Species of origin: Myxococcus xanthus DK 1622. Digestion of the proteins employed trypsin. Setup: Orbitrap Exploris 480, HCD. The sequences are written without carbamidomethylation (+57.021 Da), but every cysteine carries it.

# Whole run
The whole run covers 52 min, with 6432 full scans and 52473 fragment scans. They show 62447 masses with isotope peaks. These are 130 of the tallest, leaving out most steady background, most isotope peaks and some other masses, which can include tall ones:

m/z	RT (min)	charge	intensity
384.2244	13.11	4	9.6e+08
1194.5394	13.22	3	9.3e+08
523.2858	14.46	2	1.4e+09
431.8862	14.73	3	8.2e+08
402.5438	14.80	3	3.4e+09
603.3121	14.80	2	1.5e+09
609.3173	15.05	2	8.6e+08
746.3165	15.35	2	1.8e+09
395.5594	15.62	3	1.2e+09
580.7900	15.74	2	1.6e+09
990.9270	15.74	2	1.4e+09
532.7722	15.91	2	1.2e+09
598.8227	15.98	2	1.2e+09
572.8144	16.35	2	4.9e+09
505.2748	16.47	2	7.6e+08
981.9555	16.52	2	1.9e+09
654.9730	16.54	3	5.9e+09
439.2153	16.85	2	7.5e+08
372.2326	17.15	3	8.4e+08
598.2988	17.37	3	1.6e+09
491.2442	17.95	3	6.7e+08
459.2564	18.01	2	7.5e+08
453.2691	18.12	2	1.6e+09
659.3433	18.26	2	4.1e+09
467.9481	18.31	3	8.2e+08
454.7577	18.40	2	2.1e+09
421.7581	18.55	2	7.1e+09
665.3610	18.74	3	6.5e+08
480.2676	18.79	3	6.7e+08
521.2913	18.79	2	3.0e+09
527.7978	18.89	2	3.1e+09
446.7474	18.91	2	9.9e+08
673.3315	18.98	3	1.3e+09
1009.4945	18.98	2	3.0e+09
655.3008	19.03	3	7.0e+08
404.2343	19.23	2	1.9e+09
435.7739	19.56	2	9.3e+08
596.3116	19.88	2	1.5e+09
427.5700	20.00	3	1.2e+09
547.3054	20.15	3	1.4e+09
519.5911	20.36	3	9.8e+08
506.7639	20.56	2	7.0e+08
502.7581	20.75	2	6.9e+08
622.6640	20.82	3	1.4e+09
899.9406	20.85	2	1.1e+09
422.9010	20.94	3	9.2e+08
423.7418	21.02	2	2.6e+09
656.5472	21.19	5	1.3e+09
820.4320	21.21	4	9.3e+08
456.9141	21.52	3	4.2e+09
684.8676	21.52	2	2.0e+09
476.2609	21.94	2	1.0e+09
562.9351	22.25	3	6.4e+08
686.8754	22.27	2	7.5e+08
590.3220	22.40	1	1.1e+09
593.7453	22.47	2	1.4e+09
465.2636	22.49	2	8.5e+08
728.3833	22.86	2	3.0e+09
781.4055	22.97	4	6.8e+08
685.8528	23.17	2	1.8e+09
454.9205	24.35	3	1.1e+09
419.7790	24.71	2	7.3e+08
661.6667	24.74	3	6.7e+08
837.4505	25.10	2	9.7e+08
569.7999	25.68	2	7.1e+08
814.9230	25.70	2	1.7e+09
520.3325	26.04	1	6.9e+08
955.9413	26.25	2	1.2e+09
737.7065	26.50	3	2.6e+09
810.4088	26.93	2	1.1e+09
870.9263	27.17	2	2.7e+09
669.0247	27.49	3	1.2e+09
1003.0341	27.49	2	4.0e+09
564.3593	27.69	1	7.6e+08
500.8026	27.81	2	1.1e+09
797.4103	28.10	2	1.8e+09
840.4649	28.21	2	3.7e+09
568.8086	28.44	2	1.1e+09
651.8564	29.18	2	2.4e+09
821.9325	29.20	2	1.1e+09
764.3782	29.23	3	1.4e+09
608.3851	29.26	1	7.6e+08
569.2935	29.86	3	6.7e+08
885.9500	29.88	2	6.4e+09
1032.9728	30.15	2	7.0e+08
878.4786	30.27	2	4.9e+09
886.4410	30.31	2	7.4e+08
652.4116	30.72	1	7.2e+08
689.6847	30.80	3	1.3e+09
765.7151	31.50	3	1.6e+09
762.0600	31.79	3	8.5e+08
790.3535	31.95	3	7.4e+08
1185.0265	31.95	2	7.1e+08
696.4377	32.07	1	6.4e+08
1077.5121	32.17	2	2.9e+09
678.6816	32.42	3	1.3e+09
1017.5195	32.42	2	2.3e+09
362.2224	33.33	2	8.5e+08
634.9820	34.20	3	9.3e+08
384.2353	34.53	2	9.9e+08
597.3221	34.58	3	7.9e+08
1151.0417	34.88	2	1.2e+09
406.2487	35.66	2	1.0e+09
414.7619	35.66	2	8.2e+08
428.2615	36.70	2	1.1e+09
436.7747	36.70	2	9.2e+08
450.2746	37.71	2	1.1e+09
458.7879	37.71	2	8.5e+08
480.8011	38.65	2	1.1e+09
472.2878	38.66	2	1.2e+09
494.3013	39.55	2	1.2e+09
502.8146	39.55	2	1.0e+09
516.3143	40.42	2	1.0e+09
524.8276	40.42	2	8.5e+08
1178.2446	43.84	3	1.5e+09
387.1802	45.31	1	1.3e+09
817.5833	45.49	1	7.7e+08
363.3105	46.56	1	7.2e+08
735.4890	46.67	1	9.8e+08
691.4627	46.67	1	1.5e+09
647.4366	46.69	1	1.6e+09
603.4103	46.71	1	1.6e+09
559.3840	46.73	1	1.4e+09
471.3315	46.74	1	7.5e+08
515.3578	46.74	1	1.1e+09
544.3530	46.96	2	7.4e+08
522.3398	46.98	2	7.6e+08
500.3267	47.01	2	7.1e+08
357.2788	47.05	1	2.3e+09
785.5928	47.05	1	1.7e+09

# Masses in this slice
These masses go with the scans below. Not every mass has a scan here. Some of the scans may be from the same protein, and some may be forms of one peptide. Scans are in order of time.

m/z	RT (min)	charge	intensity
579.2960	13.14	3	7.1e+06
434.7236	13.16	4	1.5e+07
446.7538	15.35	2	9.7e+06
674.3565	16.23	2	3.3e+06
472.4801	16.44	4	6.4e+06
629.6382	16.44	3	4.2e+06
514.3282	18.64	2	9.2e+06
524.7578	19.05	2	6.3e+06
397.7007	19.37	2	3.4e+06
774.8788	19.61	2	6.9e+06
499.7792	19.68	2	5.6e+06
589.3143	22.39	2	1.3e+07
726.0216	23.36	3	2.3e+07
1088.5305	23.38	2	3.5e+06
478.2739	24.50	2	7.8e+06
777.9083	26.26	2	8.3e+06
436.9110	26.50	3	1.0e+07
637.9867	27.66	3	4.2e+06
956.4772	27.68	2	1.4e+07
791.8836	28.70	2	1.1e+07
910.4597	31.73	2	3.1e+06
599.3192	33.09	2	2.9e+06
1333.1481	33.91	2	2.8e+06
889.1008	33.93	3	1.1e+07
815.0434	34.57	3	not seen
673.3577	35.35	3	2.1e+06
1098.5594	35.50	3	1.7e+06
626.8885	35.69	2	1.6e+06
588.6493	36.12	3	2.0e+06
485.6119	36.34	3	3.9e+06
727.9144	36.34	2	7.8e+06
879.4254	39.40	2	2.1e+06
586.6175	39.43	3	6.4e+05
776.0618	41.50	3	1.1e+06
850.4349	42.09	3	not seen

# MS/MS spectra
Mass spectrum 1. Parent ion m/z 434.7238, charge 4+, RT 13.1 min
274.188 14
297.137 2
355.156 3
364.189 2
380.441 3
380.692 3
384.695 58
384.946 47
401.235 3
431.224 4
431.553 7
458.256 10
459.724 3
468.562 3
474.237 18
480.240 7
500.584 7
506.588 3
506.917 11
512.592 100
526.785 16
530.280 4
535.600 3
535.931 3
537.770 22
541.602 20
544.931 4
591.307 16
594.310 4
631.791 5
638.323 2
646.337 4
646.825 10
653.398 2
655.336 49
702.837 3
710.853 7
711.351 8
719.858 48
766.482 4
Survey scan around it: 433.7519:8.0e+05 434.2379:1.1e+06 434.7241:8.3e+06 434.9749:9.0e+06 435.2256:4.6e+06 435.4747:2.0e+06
Annotated peaks: 274.188 (y2), 401.235 (y6(2+)), 458.256 (y7(2+)), 526.785 (y8(2+)), 591.307 (y9(2+)), 655.336 (y10(2+)), 719.858 (y11(2+)), 480.240 (y11(3+)), 512.592 (y12(3+)), 384.695 (y12(4+)), 541.602 (y13(3+)), 646.337 (y10-H2O(2+)), 646.825 (y10-NH3(2+)), 710.853 (y11-H2O(2+)), 711.351 (y11-NH3(2+)), 384.946 (y12(4+) M+1)
Interpretation: LSPEQEHNLREEVR
Probability: 99%

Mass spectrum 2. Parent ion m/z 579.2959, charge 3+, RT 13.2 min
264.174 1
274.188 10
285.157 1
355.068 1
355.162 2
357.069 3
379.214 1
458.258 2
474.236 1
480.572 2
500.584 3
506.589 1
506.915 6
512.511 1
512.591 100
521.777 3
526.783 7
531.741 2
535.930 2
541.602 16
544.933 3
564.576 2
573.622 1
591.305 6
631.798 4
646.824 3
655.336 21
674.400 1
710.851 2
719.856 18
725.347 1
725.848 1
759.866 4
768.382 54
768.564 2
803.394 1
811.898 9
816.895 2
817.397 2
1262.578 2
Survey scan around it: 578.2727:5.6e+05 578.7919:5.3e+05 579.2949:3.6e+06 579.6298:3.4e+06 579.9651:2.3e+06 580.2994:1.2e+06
The same neutral mass as scan 1, in a different charge state and at about the same time. Recurring here: scan 1's y2, y7(2+), y8(2+), y9(2+), y10(2+), y11(2+), y12(3+) and y13(3+).
Annotated peaks: 274.188 (y2), 458.258 (y7(2+)), 526.783 (y8(2+)), 591.305 (y9(2+)), 655.336 (y10(2+)), 719.856 (y11(2+)), 768.382 (y12(2+)), 512.591 (y12(3+)), 811.898 (y13(2+)), 541.602 (y13(3+)), 646.824 (y10-NH3(2+)), 710.851 (y11-H2O(2+)), 759.866 (y12-NH3(2+)), 573.622 (precursor-NH3(3+)), 355.162 (PEQ internal)
Interpretation: LSPEQEHNLREEVR
Probability: 99%

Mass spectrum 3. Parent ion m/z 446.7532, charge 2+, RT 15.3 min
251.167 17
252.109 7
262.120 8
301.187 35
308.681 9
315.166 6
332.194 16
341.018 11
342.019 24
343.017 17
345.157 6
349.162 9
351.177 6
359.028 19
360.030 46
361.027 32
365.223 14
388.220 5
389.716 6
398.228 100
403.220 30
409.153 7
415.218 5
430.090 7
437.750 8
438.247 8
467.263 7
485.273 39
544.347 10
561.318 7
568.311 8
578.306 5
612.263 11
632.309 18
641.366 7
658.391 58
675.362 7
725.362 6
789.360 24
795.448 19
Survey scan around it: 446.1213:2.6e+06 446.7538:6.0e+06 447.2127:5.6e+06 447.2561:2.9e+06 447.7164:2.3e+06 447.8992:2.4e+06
Annotated peaks: nothing assigned
Interpretation: no peptide assigned
Some peaks fit a peptide that may have been co-isolated: NFM[Oxidation]PSPGK [z=2] - 262.120 (b2), 301.187 (y3), 388.220 (y4), 409.153 (b3), 485.273 (y5), 632.309 (y6)

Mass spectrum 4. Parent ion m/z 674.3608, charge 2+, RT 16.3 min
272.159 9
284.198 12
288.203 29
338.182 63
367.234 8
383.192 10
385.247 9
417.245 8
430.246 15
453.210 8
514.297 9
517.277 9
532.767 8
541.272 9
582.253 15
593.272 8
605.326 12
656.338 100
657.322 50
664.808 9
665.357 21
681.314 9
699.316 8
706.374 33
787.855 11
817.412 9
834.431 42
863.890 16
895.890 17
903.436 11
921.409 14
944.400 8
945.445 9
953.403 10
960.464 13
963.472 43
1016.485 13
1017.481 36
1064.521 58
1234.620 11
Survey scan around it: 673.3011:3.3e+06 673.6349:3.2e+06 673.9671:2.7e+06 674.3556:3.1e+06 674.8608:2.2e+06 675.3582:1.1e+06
Annotated peaks: 605.326 (y6), 706.374 (y7), 834.431 (y8), 963.472 (y9), 1064.521 (y10), 532.767 (y10(2+)), 1234.620 (y12), 284.198 (b3), 385.247 (b4), 817.412 (y8-NH3), 367.234 (b4-H2O), 665.357 (precursor-H2O(2+)), 272.159 (GLT internal)
Interpretation: LGLTEQTNSSAVK
Probability: 99%

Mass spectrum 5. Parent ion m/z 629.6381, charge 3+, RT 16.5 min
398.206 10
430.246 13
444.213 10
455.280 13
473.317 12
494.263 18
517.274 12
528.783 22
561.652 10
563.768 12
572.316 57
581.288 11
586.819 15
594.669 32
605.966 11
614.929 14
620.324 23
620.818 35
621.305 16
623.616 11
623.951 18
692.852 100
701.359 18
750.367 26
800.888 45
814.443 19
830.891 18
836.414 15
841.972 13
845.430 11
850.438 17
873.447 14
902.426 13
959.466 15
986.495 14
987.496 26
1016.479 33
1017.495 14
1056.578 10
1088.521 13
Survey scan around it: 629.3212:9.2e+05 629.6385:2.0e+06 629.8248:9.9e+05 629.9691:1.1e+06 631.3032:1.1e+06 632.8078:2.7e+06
Annotated peaks: 494.263 (y4), 850.438 (y8), 987.496 (y9), 586.819 (y11(2+)), 692.852 (y13(2+)), 750.367 (y14(2+)), 800.888 (y15(2+)), 836.414 (y16(2+)), 623.951 (precursor-NH3(3+)), 398.206 (PDGK internal)
Interpretation: AGSATDPDGKHGLADFTAR
Probability: 90%

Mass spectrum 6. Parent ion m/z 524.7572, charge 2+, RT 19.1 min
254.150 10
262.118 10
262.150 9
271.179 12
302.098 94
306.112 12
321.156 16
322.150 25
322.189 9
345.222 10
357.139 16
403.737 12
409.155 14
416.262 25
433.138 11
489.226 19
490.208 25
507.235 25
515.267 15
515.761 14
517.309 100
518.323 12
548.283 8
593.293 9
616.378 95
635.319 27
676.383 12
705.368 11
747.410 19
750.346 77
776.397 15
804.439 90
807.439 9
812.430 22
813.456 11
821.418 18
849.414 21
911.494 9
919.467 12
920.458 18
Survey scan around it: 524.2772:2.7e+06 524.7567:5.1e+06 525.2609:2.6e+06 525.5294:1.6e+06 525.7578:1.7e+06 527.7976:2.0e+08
Annotated peaks: 345.222 (y3), 416.262 (y4), 517.309 (y5), 616.378 (y6), 804.439 (y8), 302.098 (b3), 433.138 (b4)
Interpretation: DEGMVTAIGR
Probability: 99%

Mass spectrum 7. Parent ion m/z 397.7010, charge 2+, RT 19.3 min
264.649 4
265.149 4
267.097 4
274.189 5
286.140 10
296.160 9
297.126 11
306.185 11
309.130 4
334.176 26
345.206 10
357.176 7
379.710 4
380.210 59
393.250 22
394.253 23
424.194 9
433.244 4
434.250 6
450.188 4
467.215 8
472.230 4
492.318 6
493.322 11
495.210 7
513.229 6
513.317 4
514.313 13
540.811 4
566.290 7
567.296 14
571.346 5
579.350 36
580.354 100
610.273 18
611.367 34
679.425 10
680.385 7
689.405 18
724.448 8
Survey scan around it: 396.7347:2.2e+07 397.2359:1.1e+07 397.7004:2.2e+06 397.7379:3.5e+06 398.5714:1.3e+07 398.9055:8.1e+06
Annotated peaks: 424.194 (y4), 610.273 (y5), 297.126 (y5-NH3(2+))
Interpretation: ALWGNHP
Probability: 65%
Other possibilities: anything else 35%

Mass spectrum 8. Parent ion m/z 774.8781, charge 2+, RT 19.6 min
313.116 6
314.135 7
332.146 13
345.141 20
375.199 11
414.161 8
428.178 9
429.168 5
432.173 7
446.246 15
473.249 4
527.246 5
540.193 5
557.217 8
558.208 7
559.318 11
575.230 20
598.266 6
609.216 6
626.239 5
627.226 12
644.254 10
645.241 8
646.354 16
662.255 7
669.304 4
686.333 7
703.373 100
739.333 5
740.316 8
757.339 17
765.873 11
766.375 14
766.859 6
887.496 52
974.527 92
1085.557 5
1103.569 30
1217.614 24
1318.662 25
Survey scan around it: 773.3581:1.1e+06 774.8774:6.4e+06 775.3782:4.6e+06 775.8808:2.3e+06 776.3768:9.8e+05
Annotated peaks: 375.199 (y3), 559.318 (y5), 646.354 (y6), 703.373 (y7), 887.496 (y9), 974.527 (y10), 1103.569 (y11), 1217.614 (y12), 1318.662 (y13), 332.146 (b3), 575.230 (b5), 1085.557 (y11-H2O), 314.135 (b3-H2O), 428.178 (b4-H2O), 557.217 (b5-H2O), 558.208 (b5-NH3), 644.254 (b6-H2O), 645.241 (b6-NH3), 757.339 (b7-H2O), 765.873 (precursor-H2O(2+)), 345.141 (ETN internal), 432.173 (TNES internal), 766.375 (precursor-H2O(2+) M+1)
Interpretation: TETNESIAGSIAEAR
Probability: 99%

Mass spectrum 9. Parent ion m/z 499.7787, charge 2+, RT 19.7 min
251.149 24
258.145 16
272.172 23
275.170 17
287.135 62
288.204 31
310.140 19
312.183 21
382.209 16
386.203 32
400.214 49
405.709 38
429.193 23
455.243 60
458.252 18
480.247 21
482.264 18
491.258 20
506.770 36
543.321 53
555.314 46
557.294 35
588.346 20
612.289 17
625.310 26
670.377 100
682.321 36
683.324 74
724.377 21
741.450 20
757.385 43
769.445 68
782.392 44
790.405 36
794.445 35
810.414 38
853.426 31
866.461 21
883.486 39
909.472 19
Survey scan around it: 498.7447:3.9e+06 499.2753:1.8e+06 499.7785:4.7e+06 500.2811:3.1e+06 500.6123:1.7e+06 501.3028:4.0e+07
Annotated peaks: 557.294 (b5), 670.377 (b6), 769.445 (b7), 883.486 (b8), 853.426 (y8-NH3), 866.461 (b8-NH3), 741.450 (a7)
Interpretation: KLADEIVNP
Probability: 99%

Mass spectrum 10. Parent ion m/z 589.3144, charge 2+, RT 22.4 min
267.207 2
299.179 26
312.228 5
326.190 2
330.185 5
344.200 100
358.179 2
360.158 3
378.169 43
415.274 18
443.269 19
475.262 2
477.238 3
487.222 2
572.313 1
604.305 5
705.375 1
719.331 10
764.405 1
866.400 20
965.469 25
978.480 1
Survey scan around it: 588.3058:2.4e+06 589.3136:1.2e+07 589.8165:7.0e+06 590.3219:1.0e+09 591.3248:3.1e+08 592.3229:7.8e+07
Annotated peaks: 475.262 (y4), 604.305 (y5), 719.331 (y6), 866.400 (y7), 965.469 (y8), 312.228 (b3)
Interpretation: VIVFDESNVR
Probability: 99%

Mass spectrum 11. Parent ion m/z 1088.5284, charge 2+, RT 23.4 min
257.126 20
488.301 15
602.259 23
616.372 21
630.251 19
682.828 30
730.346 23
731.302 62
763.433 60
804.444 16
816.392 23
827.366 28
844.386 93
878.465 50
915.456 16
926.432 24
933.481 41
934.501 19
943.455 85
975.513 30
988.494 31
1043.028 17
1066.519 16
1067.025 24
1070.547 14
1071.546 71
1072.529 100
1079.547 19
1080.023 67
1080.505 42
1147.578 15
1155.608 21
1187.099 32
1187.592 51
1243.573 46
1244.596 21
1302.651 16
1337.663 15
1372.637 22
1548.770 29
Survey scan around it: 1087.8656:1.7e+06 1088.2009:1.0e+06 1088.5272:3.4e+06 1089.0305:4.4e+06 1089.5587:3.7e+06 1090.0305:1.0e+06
Annotated peaks: 616.372 (y6), 804.444 (y8), 933.481 (y9), 682.828 (y12(2+)), 988.494 (y17(2+)), 1243.573 (b10), 1372.637 (b11), 915.456 (y9-H2O), 1187.592 (y11-NH3), 1079.547 (precursor-H2O(2+)), 1080.023 (precursor-NH3(2+))
Interpretation: AEQLLQECRDEGMVTAIGR
Probability: 90%

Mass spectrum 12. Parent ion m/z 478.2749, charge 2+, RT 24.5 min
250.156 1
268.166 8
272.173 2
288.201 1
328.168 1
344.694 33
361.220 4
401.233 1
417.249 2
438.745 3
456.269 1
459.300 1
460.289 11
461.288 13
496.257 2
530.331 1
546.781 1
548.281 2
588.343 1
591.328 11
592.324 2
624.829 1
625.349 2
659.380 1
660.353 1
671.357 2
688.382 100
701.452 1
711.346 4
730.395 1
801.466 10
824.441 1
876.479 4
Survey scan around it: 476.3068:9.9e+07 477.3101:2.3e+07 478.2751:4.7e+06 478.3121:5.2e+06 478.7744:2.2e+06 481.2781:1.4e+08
Annotated peaks: 361.220 (y3), 460.289 (y4), 591.328 (y5), 688.382 (y6), 344.694 (y6(2+)), 801.466 (y7), 401.233 (y7(2+)), 268.166 (b3), 496.257 (b5), 671.357 (y6-NH3), 250.156 (b3-H2O), 328.168 (PMV internal)
Interpretation: GPLPMVSVR
Probability: 99%

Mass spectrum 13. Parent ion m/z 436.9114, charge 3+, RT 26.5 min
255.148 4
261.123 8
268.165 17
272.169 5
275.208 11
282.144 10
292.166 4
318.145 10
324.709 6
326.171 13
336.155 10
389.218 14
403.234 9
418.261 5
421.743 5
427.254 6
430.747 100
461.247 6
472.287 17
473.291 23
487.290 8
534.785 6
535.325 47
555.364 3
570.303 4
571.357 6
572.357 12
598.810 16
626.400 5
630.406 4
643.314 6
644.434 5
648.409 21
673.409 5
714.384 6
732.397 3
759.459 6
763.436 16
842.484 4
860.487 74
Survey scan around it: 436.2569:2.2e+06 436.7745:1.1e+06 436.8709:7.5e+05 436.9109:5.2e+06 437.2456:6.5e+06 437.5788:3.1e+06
Annotated peaks: 275.208 (y2), 535.325 (y4), 268.165 (y4(2+)), 648.409 (y5), 324.709 (y5(2+)), 763.436 (y6), 860.487 (y7), 430.747 (y7(2+)), 487.290 (y8(2+)), 336.155 (b3), 842.484 (y7-H2O), 421.743 (y7-H2O(2+)), 318.145 (b3-H2O), 643.314 (b6-H2O), 261.123 (PY internal), 292.166 (YK internal), 326.171 (LPD internal), 389.218 (PYK internal), 714.384 (PDLPYK internal)
Interpretation: SFTLPDLPYKK
Probability: 99%

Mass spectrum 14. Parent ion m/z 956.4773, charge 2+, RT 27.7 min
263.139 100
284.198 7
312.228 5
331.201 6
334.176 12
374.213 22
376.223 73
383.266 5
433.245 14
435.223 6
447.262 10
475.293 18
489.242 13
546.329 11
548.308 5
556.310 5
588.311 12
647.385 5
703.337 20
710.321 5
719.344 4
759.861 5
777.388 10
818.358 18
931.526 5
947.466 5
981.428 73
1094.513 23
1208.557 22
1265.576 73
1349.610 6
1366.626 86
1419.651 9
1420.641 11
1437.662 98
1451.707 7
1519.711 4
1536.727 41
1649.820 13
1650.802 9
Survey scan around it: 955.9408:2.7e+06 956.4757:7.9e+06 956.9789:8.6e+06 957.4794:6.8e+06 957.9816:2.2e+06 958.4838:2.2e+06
Annotated peaks: 374.213 (y3), 489.242 (y4), 588.311 (y5), 703.337 (y6), 818.358 (y7), 981.428 (y8), 1094.513 (y9), 1208.557 (y10), 1265.576 (y11), 1366.626 (y12), 1437.662 (y13), 1536.727 (y14), 1649.820 (y15), 263.139 (b2), 376.223 (b3), 475.293 (b4), 546.329 (b5), 931.526 (b9), 1349.610 (y12-NH3), 1419.651 (y13-H2O), 1420.641 (y13-NH3), 1519.711 (y14-NH3), 759.861 (y14-H2O(2+)), 947.466 (precursor-H2O(2+)), 284.198 (IVA internal), 312.228 (VIV internal), 383.266 (VIVA internal)
Interpretation: YVIVATGNIYDDVDQAR
Probability: 99%

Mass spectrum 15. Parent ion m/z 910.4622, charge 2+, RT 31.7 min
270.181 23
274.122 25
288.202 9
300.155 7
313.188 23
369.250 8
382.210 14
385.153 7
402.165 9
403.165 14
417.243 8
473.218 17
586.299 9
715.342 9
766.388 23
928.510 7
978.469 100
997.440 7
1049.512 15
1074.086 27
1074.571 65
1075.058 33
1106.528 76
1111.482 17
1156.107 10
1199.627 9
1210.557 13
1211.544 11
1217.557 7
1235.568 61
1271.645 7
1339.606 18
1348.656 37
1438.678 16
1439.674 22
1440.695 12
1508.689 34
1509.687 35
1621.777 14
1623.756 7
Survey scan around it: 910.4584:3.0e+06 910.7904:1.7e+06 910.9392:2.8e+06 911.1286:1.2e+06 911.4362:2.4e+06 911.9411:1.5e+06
Annotated peaks: nothing assigned
Interpretation: unknown

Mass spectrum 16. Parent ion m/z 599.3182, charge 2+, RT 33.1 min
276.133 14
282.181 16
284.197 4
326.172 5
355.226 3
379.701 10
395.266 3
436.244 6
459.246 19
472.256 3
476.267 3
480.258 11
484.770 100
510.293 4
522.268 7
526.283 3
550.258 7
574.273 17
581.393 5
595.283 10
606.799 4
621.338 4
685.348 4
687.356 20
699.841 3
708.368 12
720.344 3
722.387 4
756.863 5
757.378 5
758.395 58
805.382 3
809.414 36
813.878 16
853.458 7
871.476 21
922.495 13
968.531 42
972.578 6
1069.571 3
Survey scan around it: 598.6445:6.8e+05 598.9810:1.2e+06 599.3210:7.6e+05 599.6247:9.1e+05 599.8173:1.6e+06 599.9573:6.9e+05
Annotated peaks: 480.258 (y4), 595.283 (y5), 708.368 (y6), 809.414 (y7), 922.495 (y8), 1069.571 (y9), 276.133 (b3), 526.283 (y9-H2O(2+)), 472.256 (b5-H2O)
Interpretation: GAFLTLDFGTR
Probability: 99%

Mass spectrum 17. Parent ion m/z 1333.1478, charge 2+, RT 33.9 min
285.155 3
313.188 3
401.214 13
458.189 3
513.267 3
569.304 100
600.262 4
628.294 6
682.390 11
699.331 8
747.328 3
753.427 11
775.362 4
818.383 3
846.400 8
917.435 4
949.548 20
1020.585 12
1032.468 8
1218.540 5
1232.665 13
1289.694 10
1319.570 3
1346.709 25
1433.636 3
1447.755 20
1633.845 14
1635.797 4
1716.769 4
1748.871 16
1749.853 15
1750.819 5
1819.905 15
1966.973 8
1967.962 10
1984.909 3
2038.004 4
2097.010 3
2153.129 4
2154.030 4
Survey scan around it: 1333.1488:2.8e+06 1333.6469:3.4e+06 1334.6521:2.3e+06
Annotated peaks: 401.214 (y3), 569.304 (y5), 682.390 (y6), 753.427 (y7), 949.548 (y9), 1020.585 (y10), 1232.665 (y12), 1289.694 (y13), 1346.709 (y14), 1447.755 (y15), 1633.845 (y16), 1748.871 (y17), 1819.905 (y18), 1966.973 (y19), 2038.004 (y20), 313.188 (b4), 513.267 (b6), 628.294 (b7), 699.331 (b8), 846.400 (b9), 917.435 (b10), 1032.468 (b11), 1218.540 (b12), 1433.636 (b15), 1716.769 (b18), 2097.010 (b22), 285.155 (AAAA internal), 1967.962 (y19 M+1)
Interpretation: VAAAAEDAFADWTGGPDAPVAIPAPER
Probability: 99%

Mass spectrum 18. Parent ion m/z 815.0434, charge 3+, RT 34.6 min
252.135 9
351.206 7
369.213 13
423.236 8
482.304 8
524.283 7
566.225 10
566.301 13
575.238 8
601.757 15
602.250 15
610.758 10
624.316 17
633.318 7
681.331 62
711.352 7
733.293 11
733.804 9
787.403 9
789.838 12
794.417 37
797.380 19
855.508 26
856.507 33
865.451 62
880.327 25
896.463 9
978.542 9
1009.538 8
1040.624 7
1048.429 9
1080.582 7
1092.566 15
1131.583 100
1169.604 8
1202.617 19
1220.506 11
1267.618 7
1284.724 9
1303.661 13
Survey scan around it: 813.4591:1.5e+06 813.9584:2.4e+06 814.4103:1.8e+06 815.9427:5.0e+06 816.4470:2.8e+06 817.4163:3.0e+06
Annotated peaks: 624.316 (y6), 681.331 (y7), 794.417 (y8), 865.451 (y9), 978.542 (y10), 1092.566 (y11), 880.327 (b7), 1048.429 (b9), 575.238 (b10(2+)), 1220.506 (b11), 610.758 (b11(2+)), 733.293 (b13(2+)), 789.838 (b14(2+)), 566.225 (b10-H2O(2+)), 601.757 (b11-H2O(2+))
Interpretation: MGHEDYFPATAMNIALGGGFTSR
Probability: 90%

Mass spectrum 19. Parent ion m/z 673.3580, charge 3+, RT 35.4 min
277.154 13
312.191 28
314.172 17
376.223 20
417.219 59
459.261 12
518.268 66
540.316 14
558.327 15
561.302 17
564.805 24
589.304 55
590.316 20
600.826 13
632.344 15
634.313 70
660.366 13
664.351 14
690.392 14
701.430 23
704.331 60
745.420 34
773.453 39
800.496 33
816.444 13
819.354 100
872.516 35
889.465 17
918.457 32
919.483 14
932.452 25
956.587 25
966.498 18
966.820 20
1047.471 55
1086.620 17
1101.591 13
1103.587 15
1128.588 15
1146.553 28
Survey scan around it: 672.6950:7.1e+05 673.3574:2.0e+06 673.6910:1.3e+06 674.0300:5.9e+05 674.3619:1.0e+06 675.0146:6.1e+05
Annotated peaks: 417.219 (y4), 518.268 (y5), 589.304 (y6), 704.331 (y7), 819.354 (y8), 932.452 (y9), 1047.471 (y10), 376.223 (b3), 773.453 (b7), 872.516 (b8), 1086.620 (b10), 277.154 (YL internal), 314.172 (VVD internal)
Interpretation: LVYLQGVVVDIDDATGQGR
Probability: 99%

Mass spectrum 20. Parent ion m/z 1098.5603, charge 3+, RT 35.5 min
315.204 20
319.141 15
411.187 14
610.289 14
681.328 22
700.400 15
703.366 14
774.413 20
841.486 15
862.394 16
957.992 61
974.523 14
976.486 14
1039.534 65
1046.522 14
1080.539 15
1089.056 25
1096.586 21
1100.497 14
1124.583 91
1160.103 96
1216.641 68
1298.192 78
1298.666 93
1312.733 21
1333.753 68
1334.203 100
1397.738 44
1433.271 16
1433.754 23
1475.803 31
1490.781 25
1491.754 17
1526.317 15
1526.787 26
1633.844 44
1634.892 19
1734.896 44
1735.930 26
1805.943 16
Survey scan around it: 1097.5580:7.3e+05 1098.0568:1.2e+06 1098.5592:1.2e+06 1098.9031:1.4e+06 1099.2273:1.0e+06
Annotated peaks: 703.366 (y7), 774.413 (y8), 974.523 (y10), 957.992 (y18(2+)), 1039.534 (y19(2+)), 1124.583 (y21(2+)), 1160.103 (y22(2+)), 1298.192 (y24(2+)), 1397.738 (y26(2+)), 1490.781 (y28(2+)), 862.394 (b8), 1046.522 (b10), 1216.641 (b12), 411.187 (b4-H2O), 610.289 (b6-H2O), 681.328 (b7-H2O)
Interpretation: ELADAQAYLAGLYPLRTETNESIAGSIAEAR
Probability: 90%

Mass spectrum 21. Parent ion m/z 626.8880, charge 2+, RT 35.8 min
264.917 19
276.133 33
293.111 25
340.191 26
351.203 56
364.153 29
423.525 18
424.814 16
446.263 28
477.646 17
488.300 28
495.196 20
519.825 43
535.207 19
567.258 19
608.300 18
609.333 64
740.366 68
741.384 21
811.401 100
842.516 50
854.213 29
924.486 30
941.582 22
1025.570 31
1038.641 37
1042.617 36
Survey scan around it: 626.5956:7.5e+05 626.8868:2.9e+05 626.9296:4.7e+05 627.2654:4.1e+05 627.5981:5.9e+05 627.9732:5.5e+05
Annotated peaks: 842.516 (y7), 941.582 (y8), 1038.641 (y9), 519.825 (y9(2+))
Interpretation: LTPVLQLPIMK
Probability: 80%
Other possibilities: anything else 20%

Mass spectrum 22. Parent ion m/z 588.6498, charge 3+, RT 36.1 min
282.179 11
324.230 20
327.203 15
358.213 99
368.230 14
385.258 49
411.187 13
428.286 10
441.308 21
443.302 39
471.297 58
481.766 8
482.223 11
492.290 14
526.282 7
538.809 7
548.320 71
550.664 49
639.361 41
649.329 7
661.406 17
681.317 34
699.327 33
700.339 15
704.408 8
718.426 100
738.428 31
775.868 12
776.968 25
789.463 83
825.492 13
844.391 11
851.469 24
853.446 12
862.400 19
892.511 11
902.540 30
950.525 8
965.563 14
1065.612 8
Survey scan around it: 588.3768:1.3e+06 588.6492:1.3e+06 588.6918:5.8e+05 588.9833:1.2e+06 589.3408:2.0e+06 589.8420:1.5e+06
Annotated peaks: 385.258 (y3), 548.320 (y4), 661.406 (y5), 718.426 (y6), 789.463 (y7), 902.540 (y8), 1065.612 (y9), 699.327 (b7), 862.400 (b8), 368.230 (y3-NH3), 411.187 (b4-H2O), 482.223 (b5-H2O), 681.317 (b7-H2O), 844.391 (b8-H2O)
Interpretation: ELADAQAYLAGLYPLR
Probability: 90%

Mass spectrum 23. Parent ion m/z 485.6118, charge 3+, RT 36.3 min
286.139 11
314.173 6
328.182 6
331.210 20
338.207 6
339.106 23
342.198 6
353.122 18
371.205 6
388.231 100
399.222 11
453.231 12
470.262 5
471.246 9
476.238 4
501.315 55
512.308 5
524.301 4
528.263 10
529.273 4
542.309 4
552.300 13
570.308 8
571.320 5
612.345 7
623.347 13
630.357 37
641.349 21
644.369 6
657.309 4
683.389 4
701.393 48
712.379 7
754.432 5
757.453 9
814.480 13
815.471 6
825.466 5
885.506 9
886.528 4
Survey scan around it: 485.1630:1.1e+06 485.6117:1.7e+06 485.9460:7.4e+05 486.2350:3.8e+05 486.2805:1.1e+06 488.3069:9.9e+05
Annotated peaks: 331.210 (y3), 388.231 (y4), 501.315 (y5), 630.357 (y6), 701.393 (y7), 814.480 (y8), 885.506 (y9), 471.246 (b4), 570.308 (b5), 641.349 (b6), 754.432 (b7), 825.466 (b8), 371.205 (y4-NH3), 612.345 (y6-H2O), 683.389 (y7-H2O), 342.198 (y7-H2O(2+)), 338.207 (b3-H2O), 453.231 (b4-H2O), 552.300 (b5-H2O), 623.347 (b6-H2O), 286.139 (DVA internal), 314.173 (LAE internal), 399.222 (IDVA internal)
Interpretation: EIIDVALAEIGGVR
Probability: 99%

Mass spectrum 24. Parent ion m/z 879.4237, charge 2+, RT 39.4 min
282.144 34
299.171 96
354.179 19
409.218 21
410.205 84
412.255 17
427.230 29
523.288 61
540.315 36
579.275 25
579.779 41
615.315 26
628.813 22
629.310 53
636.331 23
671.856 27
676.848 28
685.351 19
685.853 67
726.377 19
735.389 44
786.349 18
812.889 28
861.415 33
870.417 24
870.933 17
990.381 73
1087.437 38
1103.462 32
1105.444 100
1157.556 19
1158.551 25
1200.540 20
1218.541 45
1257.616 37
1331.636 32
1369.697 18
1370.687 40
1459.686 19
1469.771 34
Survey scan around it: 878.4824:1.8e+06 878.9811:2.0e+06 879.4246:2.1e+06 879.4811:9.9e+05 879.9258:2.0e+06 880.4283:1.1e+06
Annotated peaks: 354.179 (y3), 786.349 (y7), 1105.444 (y10), 1218.541 (y11), 1331.636 (y12), 1459.686 (y13), 299.171 (b3), 427.230 (b4), 540.315 (b5), 1087.437 (y10-H2O), 1200.540 (y11-H2O), 282.144 (b3-NH3), 409.218 (b4-H2O), 410.205 (b4-NH3), 523.288 (b5-NH3), 812.889 (b15-H2O(2+)), 870.417 (precursor-H2O(2+)), 412.255 (GIQL internal)
Interpretation: QGIQLLGMMTEAMHTP
Probability: 90%

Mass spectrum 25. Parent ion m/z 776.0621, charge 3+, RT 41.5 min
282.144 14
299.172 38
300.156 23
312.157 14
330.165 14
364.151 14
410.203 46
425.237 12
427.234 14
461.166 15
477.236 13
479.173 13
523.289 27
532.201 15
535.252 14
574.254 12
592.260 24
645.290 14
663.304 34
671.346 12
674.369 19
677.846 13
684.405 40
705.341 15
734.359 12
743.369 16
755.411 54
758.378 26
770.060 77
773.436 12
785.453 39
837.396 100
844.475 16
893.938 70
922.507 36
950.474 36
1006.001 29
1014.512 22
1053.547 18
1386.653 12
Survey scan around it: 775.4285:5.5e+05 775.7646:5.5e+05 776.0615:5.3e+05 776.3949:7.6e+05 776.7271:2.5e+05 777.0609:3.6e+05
Against scan 24, this peptide measures about 568.33 Da heavier. The peaks in common include that scan's b3 and b4. Shifted by that mass: scan 24's y3 to 922.507 (y8 here).
Annotated peaks: 684.405 (y6), 785.453 (y7), 922.507 (y8), 1053.547 (y9), 677.846 (y12(2+)), 743.369 (y13(2+)), 837.396 (y15(2+)), 893.938 (y16(2+)), 950.474 (y17(2+)), 1014.512 (y18(2+)), 299.172 (b3), 427.234 (b4), 734.359 (y13-H2O(2+)), 1006.001 (y18-NH3(2+)), 282.144 (b3-NH3), 410.203 (b4-NH3), 523.289 (b5-NH3), 1386.653 (b13-H2O), 770.060 (precursor-H2O(3+)), 300.156 (LAD internal)
Interpretation: QGIQLLGMMTEAMHTPLLADR
Probability: 99%

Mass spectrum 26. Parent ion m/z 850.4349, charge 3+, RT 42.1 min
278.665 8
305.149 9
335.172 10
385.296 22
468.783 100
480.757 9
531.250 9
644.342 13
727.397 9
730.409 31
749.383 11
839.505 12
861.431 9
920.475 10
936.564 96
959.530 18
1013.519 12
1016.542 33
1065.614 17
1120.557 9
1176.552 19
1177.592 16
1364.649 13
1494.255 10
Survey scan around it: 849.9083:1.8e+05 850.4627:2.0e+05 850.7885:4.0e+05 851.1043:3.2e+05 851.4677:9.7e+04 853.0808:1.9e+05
Annotated peaks: 335.172 (y3), 749.383 (y7), 959.530 (y9), 1016.542 (y10), 1176.552 (y11), 1364.649 (y13)
Interpretation: ILPGGTAFITDVGMCGPLDSVIGMK
Probability: 90%

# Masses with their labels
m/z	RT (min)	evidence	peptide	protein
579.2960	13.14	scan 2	LSPEQEHNLREEVR	kamD
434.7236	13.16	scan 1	LSPEQEHNLREEVR	kamD
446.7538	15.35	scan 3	unassigned	-
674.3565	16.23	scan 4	LGLTEQTNSSAVK	PT repeat/DnaJ domain/tetratricopeptide repeat protein (Q1DDA7)
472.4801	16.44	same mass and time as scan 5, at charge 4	AGSATDPDGKHGLADFTAR	Peptidase, M16 (Pitrilysin) family (Q1D624)
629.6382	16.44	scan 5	AGSATDPDGKHGLADFTAR	Peptidase, M16 (Pitrilysin) family (Q1D624)
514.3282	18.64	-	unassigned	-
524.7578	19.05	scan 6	DEGMVTAIGR	kamD
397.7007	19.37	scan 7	ALWGNHP (uncertain)	Peptidase, M16 (Pitrilysin) family (Q1D624), if the peptide is right
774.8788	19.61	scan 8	TETNESIAGSIAEAR	Peptidase, M16 (Pitrilysin) family (Q1D624)
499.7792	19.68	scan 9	KLADEIVNP	kamD
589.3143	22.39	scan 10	VIVFDESNVR	D-beta-D-heptose 1-phosphate adenosyltransferase (Q1D3A2)
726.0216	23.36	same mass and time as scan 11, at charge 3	AEQLLQECRDEGMVTAIGR	kamD
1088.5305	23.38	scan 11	AEQLLQECRDEGMVTAIGR	kamD
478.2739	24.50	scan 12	GPLPMVSVR	Peptidase, M16 (Pitrilysin) family (Q1D624)
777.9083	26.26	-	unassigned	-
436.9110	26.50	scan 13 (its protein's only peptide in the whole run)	SFTLPDLPYKK	sodB (rests on one peptide)
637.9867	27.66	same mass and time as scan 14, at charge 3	YVIVATGNIYDDVDQAR	kamD
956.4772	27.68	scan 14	YVIVATGNIYDDVDQAR	kamD
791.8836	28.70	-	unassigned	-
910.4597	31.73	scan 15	unassigned	-
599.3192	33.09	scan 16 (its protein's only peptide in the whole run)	GAFLTLDFGTR	DUF4178 domain-containing protein (Q1DD33) (rests on one peptide)
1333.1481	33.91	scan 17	VAAAAEDAFADWTGGPDAPVAIPAPER	Peptidase, M16 (Pitrilysin) family (Q1D624)
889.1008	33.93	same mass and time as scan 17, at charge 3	VAAAAEDAFADWTGGPDAPVAIPAPER	Peptidase, M16 (Pitrilysin) family (Q1D624)
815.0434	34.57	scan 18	MGHEDYFPATAMNIALGGGFTSR	Peptidase, M16 (Pitrilysin) family (Q1D624)
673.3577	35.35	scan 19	LVYLQGVVVDIDDATGQGR	Metallophosphoesterase (Q1D837)
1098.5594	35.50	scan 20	ELADAQAYLAGLYPLRTETNESIAGSIAEAR	Peptidase, M16 (Pitrilysin) family (Q1D624)
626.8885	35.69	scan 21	LTPVLQLPIMK (uncertain)	PT repeat/DnaJ domain/tetratricopeptide repeat protein (Q1DDA7), if the peptide is right
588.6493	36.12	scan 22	ELADAQAYLAGLYPLR	Peptidase, M16 (Pitrilysin) family (Q1D624)
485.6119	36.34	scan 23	EIIDVALAEIGGVR	Peptidase, M16 (Pitrilysin) family (Q1D624)
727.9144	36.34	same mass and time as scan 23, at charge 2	EIIDVALAEIGGVR	Peptidase, M16 (Pitrilysin) family (Q1D624)
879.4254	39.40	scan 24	QGIQLLGMMTEAMHTP	kamD
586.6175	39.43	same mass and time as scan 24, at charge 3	QGIQLLGMMTEAMHTP	kamD
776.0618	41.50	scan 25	QGIQLLGMMTEAMHTPLLADR	kamD
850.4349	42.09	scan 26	ILPGGTAFITDVGMCGPLDSVIGMK	Metallophosphoesterase (Q1D837)

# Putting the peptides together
- Scans 1, 2, 6, 9, 11, 14, 24 and 25: 7 peptides of D-lysine 5,6-aminomutase, alpha subunit (kamD, Q1D462). These scans cover residues 16-24, 108-121, 154-170, 401-421 and 461-479 of its 516 residues.
- Scans 5, 8, 12, 17, 18, 20, 22 and 23: 8 peptides of Peptidase, M16 (Pitrilysin) family (MXAN_3713, Q1D624). These scans cover residues 65-73, 78-96, 243-269, 298-320, 361-374 and 382-412 of its 479 residues. Scan 7 may belong here too.
- Scans 19 and 26: 2 peptides of Metallophosphoesterase (MXAN_2977, Q1D837). These scans cover residues 187-211 and 232-250 of its 262 residues.